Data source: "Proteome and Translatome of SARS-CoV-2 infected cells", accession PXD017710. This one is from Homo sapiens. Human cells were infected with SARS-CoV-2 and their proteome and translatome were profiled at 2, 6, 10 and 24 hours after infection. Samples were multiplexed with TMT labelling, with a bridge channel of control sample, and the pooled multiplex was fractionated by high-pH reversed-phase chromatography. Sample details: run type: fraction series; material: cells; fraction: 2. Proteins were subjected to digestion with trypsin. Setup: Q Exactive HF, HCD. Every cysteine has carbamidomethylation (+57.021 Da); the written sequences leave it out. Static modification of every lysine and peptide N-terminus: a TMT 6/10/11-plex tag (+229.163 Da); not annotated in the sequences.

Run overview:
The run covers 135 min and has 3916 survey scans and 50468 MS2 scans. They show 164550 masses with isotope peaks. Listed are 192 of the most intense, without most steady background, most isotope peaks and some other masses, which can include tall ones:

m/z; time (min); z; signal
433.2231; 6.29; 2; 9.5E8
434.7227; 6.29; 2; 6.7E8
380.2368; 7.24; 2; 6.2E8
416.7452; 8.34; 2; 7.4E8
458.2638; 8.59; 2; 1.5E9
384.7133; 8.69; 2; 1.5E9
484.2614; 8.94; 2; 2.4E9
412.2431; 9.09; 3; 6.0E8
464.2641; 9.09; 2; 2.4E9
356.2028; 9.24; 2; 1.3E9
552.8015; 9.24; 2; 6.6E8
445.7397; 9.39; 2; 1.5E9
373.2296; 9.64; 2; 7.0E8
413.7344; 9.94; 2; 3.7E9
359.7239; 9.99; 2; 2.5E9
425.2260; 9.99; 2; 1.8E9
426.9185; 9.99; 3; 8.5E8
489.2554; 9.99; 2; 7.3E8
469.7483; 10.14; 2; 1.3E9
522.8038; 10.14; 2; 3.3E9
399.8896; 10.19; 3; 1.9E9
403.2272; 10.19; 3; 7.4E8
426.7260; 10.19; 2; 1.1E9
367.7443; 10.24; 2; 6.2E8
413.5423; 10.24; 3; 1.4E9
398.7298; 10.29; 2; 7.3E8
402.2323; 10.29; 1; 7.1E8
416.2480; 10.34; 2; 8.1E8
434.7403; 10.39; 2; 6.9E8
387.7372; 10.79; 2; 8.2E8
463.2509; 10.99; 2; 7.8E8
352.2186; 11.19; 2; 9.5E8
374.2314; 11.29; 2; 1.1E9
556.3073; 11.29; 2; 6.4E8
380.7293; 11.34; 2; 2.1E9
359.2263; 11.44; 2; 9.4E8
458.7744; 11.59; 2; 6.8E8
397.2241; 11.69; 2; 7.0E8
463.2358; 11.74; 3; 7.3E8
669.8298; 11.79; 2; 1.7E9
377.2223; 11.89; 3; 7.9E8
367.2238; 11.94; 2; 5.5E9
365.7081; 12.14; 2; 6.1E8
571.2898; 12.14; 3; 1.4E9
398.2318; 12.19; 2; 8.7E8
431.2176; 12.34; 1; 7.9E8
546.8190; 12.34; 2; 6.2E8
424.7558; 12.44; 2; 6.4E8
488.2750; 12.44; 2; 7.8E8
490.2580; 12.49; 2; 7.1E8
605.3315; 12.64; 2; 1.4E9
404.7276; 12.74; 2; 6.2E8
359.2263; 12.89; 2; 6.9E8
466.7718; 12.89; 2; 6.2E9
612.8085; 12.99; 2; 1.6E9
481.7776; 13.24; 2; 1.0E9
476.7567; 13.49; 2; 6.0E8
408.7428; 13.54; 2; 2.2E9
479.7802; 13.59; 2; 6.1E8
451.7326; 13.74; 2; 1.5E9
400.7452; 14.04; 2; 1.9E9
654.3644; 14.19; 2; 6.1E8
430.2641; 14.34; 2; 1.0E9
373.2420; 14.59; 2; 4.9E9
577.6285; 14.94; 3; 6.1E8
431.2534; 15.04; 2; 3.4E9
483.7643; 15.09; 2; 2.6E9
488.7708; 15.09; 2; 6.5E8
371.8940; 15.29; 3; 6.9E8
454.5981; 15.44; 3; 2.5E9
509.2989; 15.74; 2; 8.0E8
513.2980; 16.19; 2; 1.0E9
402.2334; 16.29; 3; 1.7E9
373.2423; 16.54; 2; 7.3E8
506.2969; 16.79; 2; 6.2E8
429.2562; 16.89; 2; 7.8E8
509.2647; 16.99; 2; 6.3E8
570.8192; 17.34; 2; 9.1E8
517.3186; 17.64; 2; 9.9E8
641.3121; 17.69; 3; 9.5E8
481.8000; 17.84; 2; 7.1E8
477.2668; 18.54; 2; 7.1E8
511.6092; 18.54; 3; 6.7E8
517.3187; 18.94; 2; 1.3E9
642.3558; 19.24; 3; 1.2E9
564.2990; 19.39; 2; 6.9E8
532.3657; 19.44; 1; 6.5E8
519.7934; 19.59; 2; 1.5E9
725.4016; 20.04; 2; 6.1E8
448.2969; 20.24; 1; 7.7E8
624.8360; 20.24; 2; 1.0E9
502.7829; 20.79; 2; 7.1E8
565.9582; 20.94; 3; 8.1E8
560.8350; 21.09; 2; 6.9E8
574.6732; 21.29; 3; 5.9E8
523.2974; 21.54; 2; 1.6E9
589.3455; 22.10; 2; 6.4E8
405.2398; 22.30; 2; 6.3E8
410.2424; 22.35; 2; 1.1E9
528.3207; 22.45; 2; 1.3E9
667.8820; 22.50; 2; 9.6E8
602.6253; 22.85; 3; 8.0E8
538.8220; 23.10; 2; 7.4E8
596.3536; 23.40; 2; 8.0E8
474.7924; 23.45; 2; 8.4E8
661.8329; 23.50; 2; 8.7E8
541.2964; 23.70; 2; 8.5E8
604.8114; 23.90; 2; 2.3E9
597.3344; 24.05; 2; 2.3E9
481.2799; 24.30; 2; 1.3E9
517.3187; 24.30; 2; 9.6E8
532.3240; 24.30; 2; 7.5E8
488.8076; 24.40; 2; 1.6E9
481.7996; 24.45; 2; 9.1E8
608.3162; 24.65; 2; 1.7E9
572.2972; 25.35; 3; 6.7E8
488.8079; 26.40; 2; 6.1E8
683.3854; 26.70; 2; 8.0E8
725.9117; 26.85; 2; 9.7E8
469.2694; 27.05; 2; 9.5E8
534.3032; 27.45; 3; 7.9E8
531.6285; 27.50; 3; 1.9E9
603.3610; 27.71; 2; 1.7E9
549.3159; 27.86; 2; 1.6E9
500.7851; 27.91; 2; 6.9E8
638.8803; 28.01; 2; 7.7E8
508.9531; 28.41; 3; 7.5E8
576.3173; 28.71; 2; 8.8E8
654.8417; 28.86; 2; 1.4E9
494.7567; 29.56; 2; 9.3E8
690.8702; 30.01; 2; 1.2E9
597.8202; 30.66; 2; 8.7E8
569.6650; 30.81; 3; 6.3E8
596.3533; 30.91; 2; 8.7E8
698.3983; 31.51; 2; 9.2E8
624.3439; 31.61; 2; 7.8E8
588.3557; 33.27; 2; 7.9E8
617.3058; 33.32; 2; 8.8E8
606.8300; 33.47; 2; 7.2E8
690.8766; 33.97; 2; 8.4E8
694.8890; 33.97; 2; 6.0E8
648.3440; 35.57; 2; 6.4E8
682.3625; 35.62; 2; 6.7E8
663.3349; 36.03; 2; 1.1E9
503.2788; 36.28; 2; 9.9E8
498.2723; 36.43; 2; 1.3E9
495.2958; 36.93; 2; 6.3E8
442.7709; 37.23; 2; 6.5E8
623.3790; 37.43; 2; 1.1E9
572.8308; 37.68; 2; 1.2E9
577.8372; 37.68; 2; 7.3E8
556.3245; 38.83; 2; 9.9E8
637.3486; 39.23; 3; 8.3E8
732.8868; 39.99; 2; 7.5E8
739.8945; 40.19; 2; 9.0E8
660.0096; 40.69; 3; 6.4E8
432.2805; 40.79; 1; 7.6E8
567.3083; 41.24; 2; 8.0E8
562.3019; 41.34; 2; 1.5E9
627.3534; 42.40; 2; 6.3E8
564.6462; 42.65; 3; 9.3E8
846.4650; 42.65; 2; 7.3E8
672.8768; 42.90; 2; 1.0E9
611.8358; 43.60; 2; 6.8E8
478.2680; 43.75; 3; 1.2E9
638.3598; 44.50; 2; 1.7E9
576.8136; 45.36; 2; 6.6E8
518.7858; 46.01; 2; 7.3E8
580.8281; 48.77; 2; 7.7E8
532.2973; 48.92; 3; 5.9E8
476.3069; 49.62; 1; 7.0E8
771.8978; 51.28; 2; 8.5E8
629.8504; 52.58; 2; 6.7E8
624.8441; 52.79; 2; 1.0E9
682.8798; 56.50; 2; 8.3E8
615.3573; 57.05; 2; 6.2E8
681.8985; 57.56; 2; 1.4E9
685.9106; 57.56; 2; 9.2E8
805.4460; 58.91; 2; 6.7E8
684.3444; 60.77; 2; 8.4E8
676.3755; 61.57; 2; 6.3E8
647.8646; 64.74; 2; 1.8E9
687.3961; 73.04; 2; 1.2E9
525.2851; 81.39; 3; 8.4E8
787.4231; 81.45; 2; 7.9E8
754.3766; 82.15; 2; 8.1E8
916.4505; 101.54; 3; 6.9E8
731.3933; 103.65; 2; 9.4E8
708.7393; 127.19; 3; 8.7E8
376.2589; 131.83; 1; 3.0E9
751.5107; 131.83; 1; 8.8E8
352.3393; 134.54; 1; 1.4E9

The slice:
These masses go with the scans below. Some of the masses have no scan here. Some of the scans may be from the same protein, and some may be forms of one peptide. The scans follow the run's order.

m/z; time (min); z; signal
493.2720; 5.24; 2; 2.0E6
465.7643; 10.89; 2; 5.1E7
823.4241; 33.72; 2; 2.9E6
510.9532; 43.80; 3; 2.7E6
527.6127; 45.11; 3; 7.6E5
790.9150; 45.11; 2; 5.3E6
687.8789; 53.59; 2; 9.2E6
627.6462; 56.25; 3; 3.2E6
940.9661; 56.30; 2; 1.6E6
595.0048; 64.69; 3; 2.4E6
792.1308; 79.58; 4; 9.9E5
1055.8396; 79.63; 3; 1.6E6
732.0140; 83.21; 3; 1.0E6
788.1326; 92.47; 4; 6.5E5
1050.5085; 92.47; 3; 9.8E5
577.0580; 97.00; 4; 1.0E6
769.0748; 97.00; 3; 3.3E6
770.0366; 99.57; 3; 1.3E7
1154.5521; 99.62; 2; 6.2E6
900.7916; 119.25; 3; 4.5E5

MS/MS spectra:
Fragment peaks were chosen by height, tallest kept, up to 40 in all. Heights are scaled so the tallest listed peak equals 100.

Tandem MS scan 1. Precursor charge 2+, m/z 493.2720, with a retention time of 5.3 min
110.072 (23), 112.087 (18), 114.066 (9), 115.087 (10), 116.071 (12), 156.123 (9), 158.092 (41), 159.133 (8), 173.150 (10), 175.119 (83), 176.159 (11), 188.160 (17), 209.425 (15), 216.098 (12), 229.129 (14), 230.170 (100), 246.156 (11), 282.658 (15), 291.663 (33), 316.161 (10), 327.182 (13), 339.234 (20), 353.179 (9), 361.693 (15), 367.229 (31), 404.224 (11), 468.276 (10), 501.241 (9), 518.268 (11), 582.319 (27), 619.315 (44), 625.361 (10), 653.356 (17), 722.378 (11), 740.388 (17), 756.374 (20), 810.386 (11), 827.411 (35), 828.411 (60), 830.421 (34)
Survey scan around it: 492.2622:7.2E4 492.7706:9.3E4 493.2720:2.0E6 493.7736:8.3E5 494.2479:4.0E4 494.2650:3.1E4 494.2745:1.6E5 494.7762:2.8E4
Call: HTNASAR (99%)
Peak labels:
110.072 23 imm H
112.087 18 imm R-NH3
114.066 9 unknown
115.087 10 unknown
116.071 12 unknown
156.123 9 unknown
158.092 41 y1-NH3
159.133 8 unknown
173.150 10 unknown
175.119 83 y1
176.159 11 unknown
188.160 17 unknown
209.425 15 unknown
216.098 12 TN internal
229.129 14 y2-NH3
230.170 100 intact tag
246.156 11 y2
282.658 15 unknown
291.663 33 unknown
316.161 10 y3-NH3
327.182 13 b4(2+)
339.234 20 a1
353.179 9 unknown
361.693 15 b5-H2O(2+)
367.229 31 b1
404.224 11 y4
468.276 10 b2
501.241 9 y5-NH3
518.268 11 y5
582.319 27 b3
619.315 44 y6
625.361 10 a4
653.356 17 b4
722.378 11 b5-H2O
740.388 17 b5
756.374 20 unknown
810.386 11 unknown
827.411 35 unknown
828.411 60 unknown
830.421 34 unknown

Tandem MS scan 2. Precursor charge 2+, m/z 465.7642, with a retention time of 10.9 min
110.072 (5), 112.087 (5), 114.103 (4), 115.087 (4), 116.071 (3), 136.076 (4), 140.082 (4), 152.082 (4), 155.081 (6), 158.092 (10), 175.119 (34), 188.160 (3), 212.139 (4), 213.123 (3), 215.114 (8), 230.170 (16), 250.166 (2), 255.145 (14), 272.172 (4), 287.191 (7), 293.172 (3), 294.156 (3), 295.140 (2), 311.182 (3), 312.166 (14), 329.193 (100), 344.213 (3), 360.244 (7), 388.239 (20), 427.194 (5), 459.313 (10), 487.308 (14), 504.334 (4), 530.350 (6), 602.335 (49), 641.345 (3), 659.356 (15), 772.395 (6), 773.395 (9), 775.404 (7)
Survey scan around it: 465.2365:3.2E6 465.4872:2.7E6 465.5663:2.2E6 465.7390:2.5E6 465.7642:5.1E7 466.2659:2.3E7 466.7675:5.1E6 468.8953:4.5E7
Call: GTVDGPR (99%)
Peak labels:
110.072 5 unknown
112.087 5 imm R-NH3
114.103 4 unknown
115.087 4 unknown
116.071 3 unknown
136.076 4 unknown
140.082 4 unknown
152.082 4 unknown
155.081 6 GP internal
158.092 10 y1-NH3
175.119 34 y1
188.160 3 unknown
212.139 4 unknown
213.123 3 unknown
215.114 8 unknown
230.170 16 intact tag
250.166 2 unknown
255.145 14 y2-NH3
272.172 4 y2
287.191 7 b1
293.172 3 unknown
294.156 3 unknown
295.140 2 unknown
311.182 3 y3-H2O
312.166 14 y3-NH3
329.193 100 y3
344.213 3 unknown
360.244 7 a2
388.239 20 b2
427.194 5 y4-NH3
459.313 10 a3
487.308 14 b3
504.334 4 unknown
530.350 6 unknown
602.335 49 b4
641.345 3 b5-H2O
659.356 15 b5
772.395 6 unknown
773.395 9 unknown
775.404 7 unknown

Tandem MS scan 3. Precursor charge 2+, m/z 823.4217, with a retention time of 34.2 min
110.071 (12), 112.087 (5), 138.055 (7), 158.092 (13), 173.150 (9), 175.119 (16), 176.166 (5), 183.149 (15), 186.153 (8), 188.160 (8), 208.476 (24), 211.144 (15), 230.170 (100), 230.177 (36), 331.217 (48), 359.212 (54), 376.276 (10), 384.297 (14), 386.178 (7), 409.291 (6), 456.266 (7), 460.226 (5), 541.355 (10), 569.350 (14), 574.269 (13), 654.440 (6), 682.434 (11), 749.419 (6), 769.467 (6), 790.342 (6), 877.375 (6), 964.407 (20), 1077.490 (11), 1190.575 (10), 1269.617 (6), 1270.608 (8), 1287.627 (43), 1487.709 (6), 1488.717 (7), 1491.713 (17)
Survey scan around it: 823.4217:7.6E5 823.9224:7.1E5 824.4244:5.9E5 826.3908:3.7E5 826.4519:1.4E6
Call: EPLLSSSENGNGGR (99%)
Peak labels:
110.071 12 unknown
112.087 5 imm R-NH3
138.055 7 unknown
158.092 13 y1-NH3
173.150 9 unknown
175.119 16 y1
176.166 5 unknown
183.149 15 PL-CO internal
186.153 8 unknown
188.160 8 unknown
208.476 24 unknown
211.144 15 PL internal
230.170 100 intact tag
230.177 36 unknown
331.217 48 a1
359.212 54 b1
376.276 10 unknown
384.297 14 unknown
386.178 7 y4-NH3
409.291 6 unknown
456.266 7 b2
460.226 5 y5
541.355 10 a3
569.350 14 b3
574.269 13 y6
654.440 6 a4
682.434 11 b4
749.419 6 unknown
769.467 6 b5
790.342 6 y8
877.375 6 y9
964.407 20 y10
1077.490 11 y11
1190.575 10 y12
1269.617 6 y13-H2O
1270.608 8 y13-NH3
1287.627 43 y13
1487.709 6 unknown
1488.717 7 unknown
1491.713 17 unknown

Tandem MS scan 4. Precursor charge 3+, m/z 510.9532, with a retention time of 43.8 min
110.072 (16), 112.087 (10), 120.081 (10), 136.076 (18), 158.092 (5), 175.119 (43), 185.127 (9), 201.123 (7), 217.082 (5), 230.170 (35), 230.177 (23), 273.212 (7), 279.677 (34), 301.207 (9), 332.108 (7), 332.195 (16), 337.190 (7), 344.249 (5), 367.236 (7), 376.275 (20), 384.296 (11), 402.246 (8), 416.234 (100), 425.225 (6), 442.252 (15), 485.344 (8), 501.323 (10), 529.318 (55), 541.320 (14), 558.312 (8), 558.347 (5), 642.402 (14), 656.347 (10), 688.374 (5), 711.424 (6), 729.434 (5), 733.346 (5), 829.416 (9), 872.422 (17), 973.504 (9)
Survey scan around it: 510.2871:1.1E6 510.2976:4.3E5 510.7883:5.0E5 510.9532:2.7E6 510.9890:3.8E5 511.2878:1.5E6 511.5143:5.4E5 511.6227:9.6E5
Call: ADLISEDVQRR (99%)
Peak labels:
110.072 16 unknown
112.087 10 imm R-NH3
120.081 10 unknown
136.076 18 unknown
158.092 5 y1-NH3
175.119 43 y1
185.127 9 unknown
201.123 7 IS internal
217.082 5 SE internal
230.170 35 intact tag
230.177 23 unknown
273.212 7 a1
279.677 34 y4(2+)
301.207 9 b1
332.108 7 SED internal
332.195 16 unknown
337.190 7 y5(2+)
344.249 5 unknown
367.236 7 unknown
376.275 20 unknown
384.296 11 unknown
402.246 8 unknown
416.234 100 b2
425.225 6 unknown
442.252 15 y3-NH3
485.344 8 unknown
501.323 10 a3
529.318 55 b3
541.320 14 y4-NH3
558.312 8 y9(2+)
558.347 5 y4
642.402 14 b4
656.347 10 y5-NH3
688.374 5 unknown
711.424 6 b5-H2O
729.434 5 b5
733.346 5 unknown
829.416 9 unknown
872.422 17 y7-NH3
973.504 9 b7

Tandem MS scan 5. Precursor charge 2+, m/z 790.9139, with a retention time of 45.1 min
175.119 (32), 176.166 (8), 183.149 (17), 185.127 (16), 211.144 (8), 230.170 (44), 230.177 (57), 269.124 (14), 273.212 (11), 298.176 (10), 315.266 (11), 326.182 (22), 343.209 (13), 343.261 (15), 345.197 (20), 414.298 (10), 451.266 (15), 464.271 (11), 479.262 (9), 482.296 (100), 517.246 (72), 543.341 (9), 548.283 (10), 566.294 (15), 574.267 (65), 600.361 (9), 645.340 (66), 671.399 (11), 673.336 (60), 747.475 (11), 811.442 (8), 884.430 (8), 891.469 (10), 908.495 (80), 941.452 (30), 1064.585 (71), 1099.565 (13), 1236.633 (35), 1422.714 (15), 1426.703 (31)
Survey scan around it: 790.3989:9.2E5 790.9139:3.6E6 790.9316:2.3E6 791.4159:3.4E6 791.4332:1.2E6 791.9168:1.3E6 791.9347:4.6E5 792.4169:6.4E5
Call: DGDGVPGGGPLSPAR (99%)
Peak labels:
175.119 32 y1
176.166 8 unknown
183.149 17 PL-CO internal
185.127 16 unknown
211.144 8 PL internal
230.170 44 intact tag
230.177 57 unknown
269.124 14 PGGG internal
273.212 11 unknown
298.176 10 PLS internal
315.266 11 unknown
326.182 22 y3-NH3
343.209 13 y3
343.261 15 unknown
345.197 20 b1
414.298 10 unknown
451.266 15 unknown
464.271 11 unknown
479.262 9 PGGGPL internal
482.296 100 unknown
517.246 72 b3
543.341 9 unknown
548.283 10 unknown
566.294 15 unknown
574.267 65 b4
600.361 9 unknown
645.340 66 a5
671.399 11 unknown
673.336 60 b5
747.475 11 unknown
811.442 8 y9
884.430 8 b8
891.469 10 y10-NH3
908.495 80 y10
941.452 30 b9
1064.585 71 y12
1099.565 13 unknown
1236.633 35 y14
1422.714 15 unknown
1426.703 31 unknown

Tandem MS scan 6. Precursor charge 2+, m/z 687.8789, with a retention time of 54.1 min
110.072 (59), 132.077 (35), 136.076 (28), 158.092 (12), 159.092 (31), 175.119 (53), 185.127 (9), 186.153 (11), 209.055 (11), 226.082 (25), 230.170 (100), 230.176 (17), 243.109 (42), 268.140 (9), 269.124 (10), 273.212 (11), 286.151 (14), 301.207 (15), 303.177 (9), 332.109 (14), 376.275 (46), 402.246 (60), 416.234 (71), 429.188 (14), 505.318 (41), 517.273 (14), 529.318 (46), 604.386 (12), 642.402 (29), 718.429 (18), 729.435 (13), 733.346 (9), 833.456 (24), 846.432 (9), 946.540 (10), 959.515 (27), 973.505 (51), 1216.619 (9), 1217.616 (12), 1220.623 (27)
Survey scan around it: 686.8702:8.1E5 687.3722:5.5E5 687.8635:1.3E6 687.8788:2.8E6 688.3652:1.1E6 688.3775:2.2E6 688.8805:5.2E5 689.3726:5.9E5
Against scan 4, the neutral mass is about 156.09 Da lighter. Shared peaks include that scan's b1, b2, b3, b4, b5, b7 and y1. Moved by the same mass: scan 4's y4 to 402.246 (y3 here).
Call: ADLISEDVQR (99%)
Peak labels:
110.072 59 unknown
132.077 35 unknown
136.076 28 unknown
158.092 12 y1-NH3
159.092 31 unknown
175.119 53 y1
185.127 9 unknown
186.153 11 unknown
209.055 11 unknown
226.082 25 unknown
230.170 100 intact tag
230.176 17 unknown
243.109 42 unknown
268.140 9 unknown
269.124 10 unknown
273.212 11 a1
286.151 14 y2-NH3
301.207 15 b1
303.177 9 y2
332.109 14 SED internal
376.275 46 unknown
402.246 60 y3
416.234 71 b2
429.188 14 unknown
505.318 41 unknown
517.273 14 y4
529.318 46 b3
604.386 12 unknown
642.402 29 b4
718.429 18 unknown
729.435 13 b5
733.346 9 y6
833.456 24 unknown
846.432 9 y7
946.540 10 unknown
959.515 27 y8
973.505 51 b7
1216.619 9 unknown
1217.616 12 unknown
1220.623 27 unknown

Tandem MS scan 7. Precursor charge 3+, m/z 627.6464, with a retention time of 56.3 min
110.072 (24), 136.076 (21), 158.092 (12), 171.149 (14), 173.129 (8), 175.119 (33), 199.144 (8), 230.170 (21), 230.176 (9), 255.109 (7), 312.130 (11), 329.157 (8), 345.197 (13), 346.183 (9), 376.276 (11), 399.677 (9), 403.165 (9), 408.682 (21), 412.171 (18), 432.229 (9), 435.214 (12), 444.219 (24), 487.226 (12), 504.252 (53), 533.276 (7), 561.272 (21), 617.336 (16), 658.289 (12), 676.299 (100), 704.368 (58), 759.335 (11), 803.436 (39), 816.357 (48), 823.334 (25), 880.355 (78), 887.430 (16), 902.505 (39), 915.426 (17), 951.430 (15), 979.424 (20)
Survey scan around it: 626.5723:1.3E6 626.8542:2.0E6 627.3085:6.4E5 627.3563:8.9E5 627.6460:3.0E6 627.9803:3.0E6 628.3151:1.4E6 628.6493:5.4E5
Call: DSEDM[Oxidation]GVVVSLGTGNR (99%)
Peak labels:
110.072 24 unknown
136.076 21 unknown
158.092 12 y1-NH3
171.149 14 VV-CO internal
173.129 8 unknown
175.119 33 y1
199.144 8 VV internal
230.170 21 intact tag
230.176 9 unknown
255.109 7 unknown
312.130 11 unknown
329.157 8 y3-NH3
345.197 13 b1
346.183 9 y3
376.276 11 unknown
399.677 9 unknown
403.165 9 unknown
408.682 21 unknown
412.171 18 unknown
432.229 9 b2
435.214 12 unknown
444.219 24 unknown
487.226 12 y5-NH3
504.252 53 y5
533.276 7 a3
561.272 21 b3
617.336 16 y6
658.289 12 b4-H2O
676.299 100 b4
704.368 58 y7
759.335 11 b5-CH4SO
803.436 39 y8
816.357 48 b6-CH4SO
823.334 25 b5
880.355 78 b6
887.430 16 unknown
902.505 39 y9
915.426 17 b7-CH4SO
951.430 15 a7
979.424 20 b7

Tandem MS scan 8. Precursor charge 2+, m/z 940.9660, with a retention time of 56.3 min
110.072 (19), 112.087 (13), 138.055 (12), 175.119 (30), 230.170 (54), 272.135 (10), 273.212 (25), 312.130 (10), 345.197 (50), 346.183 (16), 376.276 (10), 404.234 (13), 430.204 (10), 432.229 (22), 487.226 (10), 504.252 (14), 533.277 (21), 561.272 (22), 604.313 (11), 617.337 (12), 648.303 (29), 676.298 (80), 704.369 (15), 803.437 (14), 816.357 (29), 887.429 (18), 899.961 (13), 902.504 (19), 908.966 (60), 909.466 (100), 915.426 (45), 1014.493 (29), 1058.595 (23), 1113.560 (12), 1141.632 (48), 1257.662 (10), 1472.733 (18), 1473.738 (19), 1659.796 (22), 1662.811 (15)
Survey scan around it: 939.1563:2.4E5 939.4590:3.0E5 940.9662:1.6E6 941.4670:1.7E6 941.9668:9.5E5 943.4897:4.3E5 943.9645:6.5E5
Same neutral mass as scan 7, at another charge and at about the same time. The peaks in common include scan 7's b4, y1, y3, y5, y6, y7, y8 and y9.
Call: DSEDM[Oxidation]GVVVSLGTGNR (99%)
Peak labels:
110.072 19 unknown
112.087 13 imm R-NH3
138.055 12 unknown
175.119 30 y1
230.170 54 intact tag
272.135 10 y2-NH3
273.212 25 unknown
312.130 10 unknown
345.197 50 b1
346.183 16 y3
376.276 10 unknown
404.234 13 a2
430.204 10 y4-NH3
432.229 22 b2
487.226 10 y5-NH3
504.252 14 y5
533.277 21 a3
561.272 22 b3
604.313 11 unknown
617.337 12 y6
648.303 29 a4
676.298 80 b4
704.369 15 y7
803.437 14 y8
816.357 29 b6-CH4SO
887.429 18 unknown
899.961 13 unknown
902.504 19 y9
908.966 60 parent-CH4SO(2+)
909.466 100 parent-CH4SO(2+) isotope
915.426 45 b7-CH4SO
1014.493 29 b8-CH4SO
1058.595 23 y11
1113.560 12 b9-CH4SO
1141.632 48 y12-CH4SO
1257.662 10 unknown
1472.733 18 y15-CH4SO
1473.738 19 y15-CH4SO isotope
1659.796 22 unknown
1662.811 15 unknown

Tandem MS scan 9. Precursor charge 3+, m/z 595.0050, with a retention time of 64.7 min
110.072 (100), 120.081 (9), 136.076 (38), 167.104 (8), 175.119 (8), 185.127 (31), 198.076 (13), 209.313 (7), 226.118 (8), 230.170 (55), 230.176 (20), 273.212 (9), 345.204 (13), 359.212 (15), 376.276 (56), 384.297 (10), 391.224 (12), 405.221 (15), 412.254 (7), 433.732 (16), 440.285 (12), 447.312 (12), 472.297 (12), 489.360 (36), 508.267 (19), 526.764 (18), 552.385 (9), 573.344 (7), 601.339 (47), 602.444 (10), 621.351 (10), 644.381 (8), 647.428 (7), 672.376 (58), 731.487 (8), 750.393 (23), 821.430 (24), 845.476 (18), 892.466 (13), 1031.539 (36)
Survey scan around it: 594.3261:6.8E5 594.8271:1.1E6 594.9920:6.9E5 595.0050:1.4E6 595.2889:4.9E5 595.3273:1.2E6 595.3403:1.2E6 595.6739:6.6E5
Call: ELQ[Deamidated]AHGADELLK (99%)
Peak labels:
110.072 100 imm H
120.081 9 unknown
136.076 38 unknown
167.104 8 unknown
175.119 8 unknown
185.127 31 unknown
198.076 13 unknown
209.313 7 unknown
226.118 8 unknown
230.170 55 intact tag
230.176 20 unknown
273.212 9 unknown
345.204 13 unknown
359.212 15 b1
376.276 56 y1
384.297 10 unknown
391.224 12 unknown
405.221 15 b5(2+)
412.254 7 unknown
433.732 16 b6(2+)
440.285 12 unknown
447.312 12 unknown
472.297 12 b2
489.360 36 y2
508.267 19 unknown
526.764 18 b8(2+)
552.385 9 unknown
573.344 7 a3
601.339 47 b3
602.444 10 y3
621.351 10 unknown
644.381 8 a4
647.428 7 unknown
672.376 58 b4
731.487 8 y4
750.393 23 unknown
821.430 24 unknown
845.476 18 unknown
892.466 13 unknown
1031.539 36 unknown

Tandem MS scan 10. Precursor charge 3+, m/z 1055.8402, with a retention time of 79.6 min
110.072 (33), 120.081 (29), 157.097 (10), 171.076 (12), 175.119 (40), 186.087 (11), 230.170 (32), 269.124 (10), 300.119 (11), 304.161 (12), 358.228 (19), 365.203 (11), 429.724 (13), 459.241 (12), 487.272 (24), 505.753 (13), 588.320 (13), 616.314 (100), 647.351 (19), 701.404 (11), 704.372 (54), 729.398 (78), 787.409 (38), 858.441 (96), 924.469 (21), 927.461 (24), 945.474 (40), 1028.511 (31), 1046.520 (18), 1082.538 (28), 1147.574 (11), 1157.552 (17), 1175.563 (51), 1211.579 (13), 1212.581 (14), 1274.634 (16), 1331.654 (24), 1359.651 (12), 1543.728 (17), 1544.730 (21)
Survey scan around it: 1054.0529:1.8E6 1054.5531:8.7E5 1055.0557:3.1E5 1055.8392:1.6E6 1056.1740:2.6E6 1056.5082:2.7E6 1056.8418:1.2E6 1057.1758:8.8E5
Call: QEELESTEVGVQGGAFEGTHM[Oxidation]GPFVER (99%)
Peak labels:
110.072 33 imm H
120.081 29 imm F
157.097 10 VG internal
171.076 12 unknown
175.119 40 y1
186.087 11 QG internal
230.170 32 intact tag
269.124 10 unknown
300.119 11 unknown
304.161 12 y2
358.228 19 b1
365.203 11 unknown
429.724 13 unknown
459.241 12 unknown
487.272 24 b2
505.753 13 unknown
588.320 13 a3
616.314 100 b3
647.351 19 y5
701.404 11 a4
704.372 54 y6
729.398 78 b4
787.409 38 y7-CH4SO
858.441 96 b5
924.469 21 y8-CH4SO
927.461 24 b6-H2O
945.474 40 b6
1028.511 31 b7-H2O
1046.520 18 b7
1082.538 28 y10-CH4SO
1147.574 11 a8
1157.552 17 b8-H2O
1175.563 51 b8
1211.579 13 y11-CH4SO
1212.581 14 y11-CH4SO isotope
1274.634 16 b9
1331.654 24 b10
1359.651 12 unknown
1543.728 17 y15-CH4SO
1544.730 21 y15-CH4SO isotope

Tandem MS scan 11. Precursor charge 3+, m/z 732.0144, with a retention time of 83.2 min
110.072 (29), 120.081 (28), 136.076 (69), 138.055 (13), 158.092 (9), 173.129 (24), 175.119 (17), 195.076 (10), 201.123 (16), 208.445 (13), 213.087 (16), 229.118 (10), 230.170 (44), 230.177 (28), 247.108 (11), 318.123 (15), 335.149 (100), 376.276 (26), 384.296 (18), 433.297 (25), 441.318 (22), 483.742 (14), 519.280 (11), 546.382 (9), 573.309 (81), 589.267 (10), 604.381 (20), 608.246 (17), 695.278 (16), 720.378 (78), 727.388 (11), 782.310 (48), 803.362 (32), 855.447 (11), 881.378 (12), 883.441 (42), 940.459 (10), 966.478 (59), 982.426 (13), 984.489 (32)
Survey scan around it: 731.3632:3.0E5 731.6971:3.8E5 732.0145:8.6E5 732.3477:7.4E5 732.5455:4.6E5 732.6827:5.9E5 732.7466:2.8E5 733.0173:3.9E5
Call: VEDFYTVETVSSGTDCR (99%)
Peak labels:
110.072 29 unknown
120.081 28 imm F
136.076 69 imm Y
138.055 13 unknown
158.092 9 y1-NH3
173.129 24 TV-CO internal
175.119 17 y1
195.076 10 unknown
201.123 16 TV internal
208.445 13 unknown
213.087 16 unknown
229.118 10 VE internal
230.170 44 intact tag
230.177 28 unknown
247.108 11 unknown
318.123 15 y2-NH3
335.149 100 y2
376.276 26 unknown
384.296 18 unknown
433.297 25 unknown
441.318 22 unknown
483.742 14 unknown
519.280 11 unknown
546.382 9 unknown
573.309 81 b3
589.267 10 unknown
604.381 20 unknown
608.246 17 y5
695.278 16 y6
720.378 78 b4
727.388 11 unknown
782.310 48 y7
803.362 32 unknown
855.447 11 a5
881.378 12 y8
883.441 42 b5
940.459 10 unknown
966.478 59 b6-H2O
982.426 13 y9
984.489 32 b6

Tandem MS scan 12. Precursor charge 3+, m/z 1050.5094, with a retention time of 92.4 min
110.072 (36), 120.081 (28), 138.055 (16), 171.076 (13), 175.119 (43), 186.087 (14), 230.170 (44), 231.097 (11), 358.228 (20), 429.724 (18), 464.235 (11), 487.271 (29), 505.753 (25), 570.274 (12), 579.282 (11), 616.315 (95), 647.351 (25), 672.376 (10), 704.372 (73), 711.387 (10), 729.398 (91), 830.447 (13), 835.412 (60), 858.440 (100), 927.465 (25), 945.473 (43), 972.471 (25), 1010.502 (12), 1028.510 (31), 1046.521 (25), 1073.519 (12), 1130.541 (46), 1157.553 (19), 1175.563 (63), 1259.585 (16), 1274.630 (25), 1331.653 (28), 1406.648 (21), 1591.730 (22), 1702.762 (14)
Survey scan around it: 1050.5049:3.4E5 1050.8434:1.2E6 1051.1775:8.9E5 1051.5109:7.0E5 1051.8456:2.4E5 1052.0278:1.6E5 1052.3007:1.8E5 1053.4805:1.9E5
Against scan 10, this peptide measures about 15.99 Da lighter. The peaks in common include that scan's b6, b7, b8, b9, b10, y1, y5 and y6.
Call: QEELESTEVGVQGGAFEGTHMGPFVER (99%)
Peak labels:
110.072 36 imm H
120.081 28 imm F
138.055 16 unknown
171.076 13 unknown
175.119 43 y1
186.087 14 QG internal
230.170 44 intact tag
231.097 11 TE internal
358.228 20 b1
429.724 18 unknown
464.235 11 unknown
487.271 29 b2
505.753 25 unknown
570.274 12 unknown
579.282 11 unknown
616.315 95 b3
647.351 25 y5
672.376 10 unknown
704.372 73 y6
711.387 10 b4-H2O
729.398 91 b4
830.447 13 a5
835.412 60 y7
858.440 100 b5
927.465 25 b6-H2O
945.473 43 b6
972.471 25 y8
1010.502 12 unknown
1028.510 31 b7-H2O
1046.521 25 b7
1073.519 12 y9
1130.541 46 y10
1157.553 19 b8-H2O
1175.563 63 b8
1259.585 16 y11
1274.630 25 b9
1331.653 28 b10
1406.648 21 y12
1591.730 22 y15
1702.762 14 y16-NH3

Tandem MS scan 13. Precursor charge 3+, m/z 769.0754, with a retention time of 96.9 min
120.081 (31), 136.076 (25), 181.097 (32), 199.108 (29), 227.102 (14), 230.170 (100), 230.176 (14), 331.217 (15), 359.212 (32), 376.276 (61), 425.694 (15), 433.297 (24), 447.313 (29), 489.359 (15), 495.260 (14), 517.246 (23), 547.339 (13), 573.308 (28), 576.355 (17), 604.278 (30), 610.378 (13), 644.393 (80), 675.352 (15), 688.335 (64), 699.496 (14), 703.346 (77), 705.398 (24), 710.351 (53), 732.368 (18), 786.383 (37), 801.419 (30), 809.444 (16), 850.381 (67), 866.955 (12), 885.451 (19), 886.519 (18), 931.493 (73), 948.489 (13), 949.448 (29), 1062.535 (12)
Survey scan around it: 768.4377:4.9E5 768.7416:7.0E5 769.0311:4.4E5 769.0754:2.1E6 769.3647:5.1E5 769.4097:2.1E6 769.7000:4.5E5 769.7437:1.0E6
Call: EVDDLFREADIEPNGK (99%)
Peak labels:
120.081 31 imm F
136.076 25 unknown
181.097 32 unknown
199.108 29 unknown
227.102 14 unknown
230.170 100 intact tag
230.176 14 unknown
331.217 15 a1
359.212 32 b1
376.276 61 y1
425.694 15 unknown
433.297 24 y2
447.313 29 unknown
489.359 15 unknown
495.260 14 unknown
517.246 23 unknown
547.339 13 y3
573.308 28 b3
576.355 17 unknown
604.278 30 unknown
610.378 13 unknown
644.393 80 y4
675.352 15 unknown
688.335 64 b4
699.496 14 unknown
703.346 77 unknown
705.398 24 unknown
710.351 53 b10(2+)
732.368 18 unknown
786.383 37 unknown
801.419 30 b5
809.444 16 y12(2+)
850.381 67 unknown
866.955 12 y13(2+)
885.451 19 unknown
886.519 18 y6
931.493 73 unknown
948.489 13 b6
949.448 29 unknown
1062.535 12 unknown
Another precursor seems to contribute: DGDSVM[Oxidation]VLPTIPEEEAK/3 at m/z 768.74, with y2 447.313, b3 517.246, y3 576.355, b4 604.278, b5 703.346, y4 705.398, b6 850.381, y6 931.493, b7 949.448, b8 1062.535

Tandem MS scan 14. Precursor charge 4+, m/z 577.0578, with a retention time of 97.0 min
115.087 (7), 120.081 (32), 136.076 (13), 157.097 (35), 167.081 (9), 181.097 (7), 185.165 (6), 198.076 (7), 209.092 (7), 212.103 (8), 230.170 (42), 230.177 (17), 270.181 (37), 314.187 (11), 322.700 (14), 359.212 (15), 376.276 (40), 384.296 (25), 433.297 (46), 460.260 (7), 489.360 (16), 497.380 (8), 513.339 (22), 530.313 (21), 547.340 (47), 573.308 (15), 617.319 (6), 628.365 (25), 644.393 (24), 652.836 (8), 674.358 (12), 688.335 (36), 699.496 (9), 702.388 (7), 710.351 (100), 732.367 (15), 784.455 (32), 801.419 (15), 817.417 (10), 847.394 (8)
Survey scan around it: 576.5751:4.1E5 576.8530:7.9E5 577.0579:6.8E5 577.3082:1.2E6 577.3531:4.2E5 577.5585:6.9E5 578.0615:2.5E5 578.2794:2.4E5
The same neutral mass as scan 13, at another charge and at about the same time. The peaks in common include scan 13's b3, b4, b5, b10(2+), y1, y2, y3 and y4.
Call: EVDDLFREADIEPNGK (99%)
Peak labels:
115.087 7 unknown
120.081 32 imm F
136.076 13 unknown
157.097 35 unknown
167.081 9 unknown
181.097 7 unknown
185.165 6 unknown
198.076 7 unknown
209.092 7 unknown
212.103 8 PN internal
230.170 42 intact tag
230.177 17 unknown
270.181 37 unknown
314.187 11 y4-NH3(2+)
322.700 14 y4(2+)
359.212 15 b1
376.276 40 y1
384.296 25 unknown
433.297 46 y2
460.260 7 unknown
489.360 16 unknown
497.380 8 unknown
513.339 22 unknown
530.313 21 y3-NH3
547.340 47 y3
573.308 15 b3
617.319 6 b8(2+)
628.365 25 unknown
644.393 24 y4
652.836 8 b9(2+)
674.358 12 unknown
688.335 36 b4
699.496 9 unknown
702.388 7 unknown
710.351 100 b10(2+)
732.367 15 unknown
784.455 32 unknown
801.419 15 b5
817.417 10 unknown
847.394 8 unknown

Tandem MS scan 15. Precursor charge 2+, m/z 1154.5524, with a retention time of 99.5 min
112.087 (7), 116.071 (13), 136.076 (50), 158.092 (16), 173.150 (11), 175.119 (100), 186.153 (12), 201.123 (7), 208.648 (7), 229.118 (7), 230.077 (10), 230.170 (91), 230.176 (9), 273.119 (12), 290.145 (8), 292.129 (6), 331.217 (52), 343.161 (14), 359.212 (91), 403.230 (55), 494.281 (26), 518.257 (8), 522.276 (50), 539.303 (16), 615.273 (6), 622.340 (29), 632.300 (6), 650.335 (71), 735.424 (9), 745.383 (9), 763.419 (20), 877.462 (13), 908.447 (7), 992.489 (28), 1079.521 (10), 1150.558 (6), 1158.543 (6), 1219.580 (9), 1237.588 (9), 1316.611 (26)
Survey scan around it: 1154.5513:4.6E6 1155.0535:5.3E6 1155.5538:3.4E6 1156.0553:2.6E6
Call: EYQLNDSASYYLNDLDR (99%)
Peak labels:
112.087 7 imm R-NH3
116.071 13 unknown
136.076 50 imm Y
158.092 16 y1-NH3
173.150 11 unknown
175.119 100 y1
186.153 12 unknown
201.123 7 DL-CO internal
208.648 7 unknown
229.118 7 DL internal
230.077 10 ND internal
230.170 91 intact tag
230.176 9 unknown
273.119 12 y2-NH3
290.145 8 y2
292.129 6 YQ internal
331.217 52 a1
343.161 14 LND internal
359.212 91 b1
403.230 55 y3
494.281 26 a2
518.257 8 y4
522.276 50 b2
539.303 16 unknown
615.273 6 y5-NH3
622.340 29 a3
632.300 6 y5
650.335 71 b3
735.424 9 a4
745.383 9 y6
763.419 20 b4
877.462 13 b5
908.447 7 y7
992.489 28 b6
1079.521 10 b7
1150.558 6 b8
1158.543 6 y9
1219.580 9 b9-H2O
1237.588 9 b9
1316.611 26 y11

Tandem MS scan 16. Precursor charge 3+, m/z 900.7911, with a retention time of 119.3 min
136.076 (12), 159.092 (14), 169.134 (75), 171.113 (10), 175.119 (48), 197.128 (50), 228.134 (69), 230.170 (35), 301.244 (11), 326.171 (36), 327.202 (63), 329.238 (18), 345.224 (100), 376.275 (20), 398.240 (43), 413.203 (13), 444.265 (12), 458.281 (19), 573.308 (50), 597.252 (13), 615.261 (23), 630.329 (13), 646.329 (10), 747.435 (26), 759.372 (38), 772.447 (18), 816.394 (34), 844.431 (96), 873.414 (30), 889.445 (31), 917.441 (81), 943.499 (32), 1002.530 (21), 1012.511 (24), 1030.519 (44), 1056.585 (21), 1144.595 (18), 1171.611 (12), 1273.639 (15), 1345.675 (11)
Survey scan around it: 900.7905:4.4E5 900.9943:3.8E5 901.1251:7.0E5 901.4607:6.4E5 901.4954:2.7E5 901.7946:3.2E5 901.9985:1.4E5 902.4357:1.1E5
Call: VEN[Deamidated]GEGTIPVESSDIVPTWDGIR (99%)
Peak labels:
136.076 12 unknown
159.092 14 imm W
169.134 75 PV-CO internal
171.113 10 GI internal
175.119 48 y1
197.128 50 PV internal
228.134 69 unknown
230.170 35 intact tag
301.244 11 a1
326.171 36 PVE internal
327.202 63 unknown
329.238 18 b1
345.224 100 y3
376.275 20 unknown
398.240 43 unknown
413.203 13 PVES internal
444.265 12 unknown
458.281 19 b2
573.308 50 b3
597.252 13 unknown
615.261 23 PVESSD internal
630.329 13 b4
646.329 10 y5
747.435 26 unknown
759.372 38 b5
772.447 18 unknown
816.394 34 b6
844.431 96 y7
873.414 30 unknown
889.445 31 a7
917.441 81 b7
943.499 32 y8
1002.530 21 a8
1012.511 24 b8-H2O
1030.519 44 b8
1056.585 21 y9
1144.595 18 unknown
1171.611 12 y10
1273.639 15 unknown
1345.675 11 y12

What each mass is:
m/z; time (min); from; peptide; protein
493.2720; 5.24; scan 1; HTNASAR; ARPC2
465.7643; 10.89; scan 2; GTVDGPR; ADAR
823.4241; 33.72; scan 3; EPLLSSSENGNGGR; ARHGEF1
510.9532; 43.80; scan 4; ADLISEDVQRR; ARHGEF1
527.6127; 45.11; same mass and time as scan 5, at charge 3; DGDGVPGGGPLSPAR; ARHGEF1
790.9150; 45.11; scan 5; DGDGVPGGGPLSPAR; ARHGEF1
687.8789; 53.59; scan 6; ADLISEDVQR; ARHGEF1
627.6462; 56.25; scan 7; DSEDM[Oxidation]GVVVSLGTGNR; ADAR
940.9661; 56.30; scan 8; DSEDM[Oxidation]GVVVSLGTGNR; ADAR
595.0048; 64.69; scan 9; ELQ[Deamidated]AHGADELLK; ARPC2
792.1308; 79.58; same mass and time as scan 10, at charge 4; QEELESTEVGVQGGAFEGTHM[Oxidation]GPFVER; EHD2
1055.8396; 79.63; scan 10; QEELESTEVGVQGGAFEGTHM[Oxidation]GPFVER; EHD2
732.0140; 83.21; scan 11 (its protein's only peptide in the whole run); VEDFYTVETVSSGTDCR; OLFML2A (rests on one peptide)
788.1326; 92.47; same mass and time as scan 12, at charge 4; QEELESTEVGVQGGAFEGTHMGPFVER; EHD2
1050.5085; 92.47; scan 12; QEELESTEVGVQGGAFEGTHMGPFVER; EHD2
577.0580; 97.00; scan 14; EVDDLFREADIEPNGK; CALML4
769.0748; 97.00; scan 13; EVDDLFREADIEPNGK; CALML4
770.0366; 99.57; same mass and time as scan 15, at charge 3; EYQLNDSASYYLNDLDR; GNAI3
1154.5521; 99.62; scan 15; EYQLNDSASYYLNDLDR; GNAI3
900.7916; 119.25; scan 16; VEN[Deamidated]GEGTIPVESSDIVPTWDGIR; ADAR

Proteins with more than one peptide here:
- Scans 1 and 9: 2 peptides of Actin-related protein 2/3 complex subunit 2 (ARPC2, O15144). These scans cover residues 66-77 and 231-237 of its 300 residues.
- Scans 2, 7, 8 and 16: 3 peptides of Double-stranded RNA-specific adenosine deaminase (ADAR, P55265). These scans cover residues 877-892, 1004-1026 and 1144-1150 of its 1226 residues.
- Scans 3, 4, 5 and 6: 4 peptides of Rho guanine nucleotide exchange factor 1 (ARHGEF1, Q92888). These scans cover residues 127-137, 782-795 and 852-866 of its 912 residues.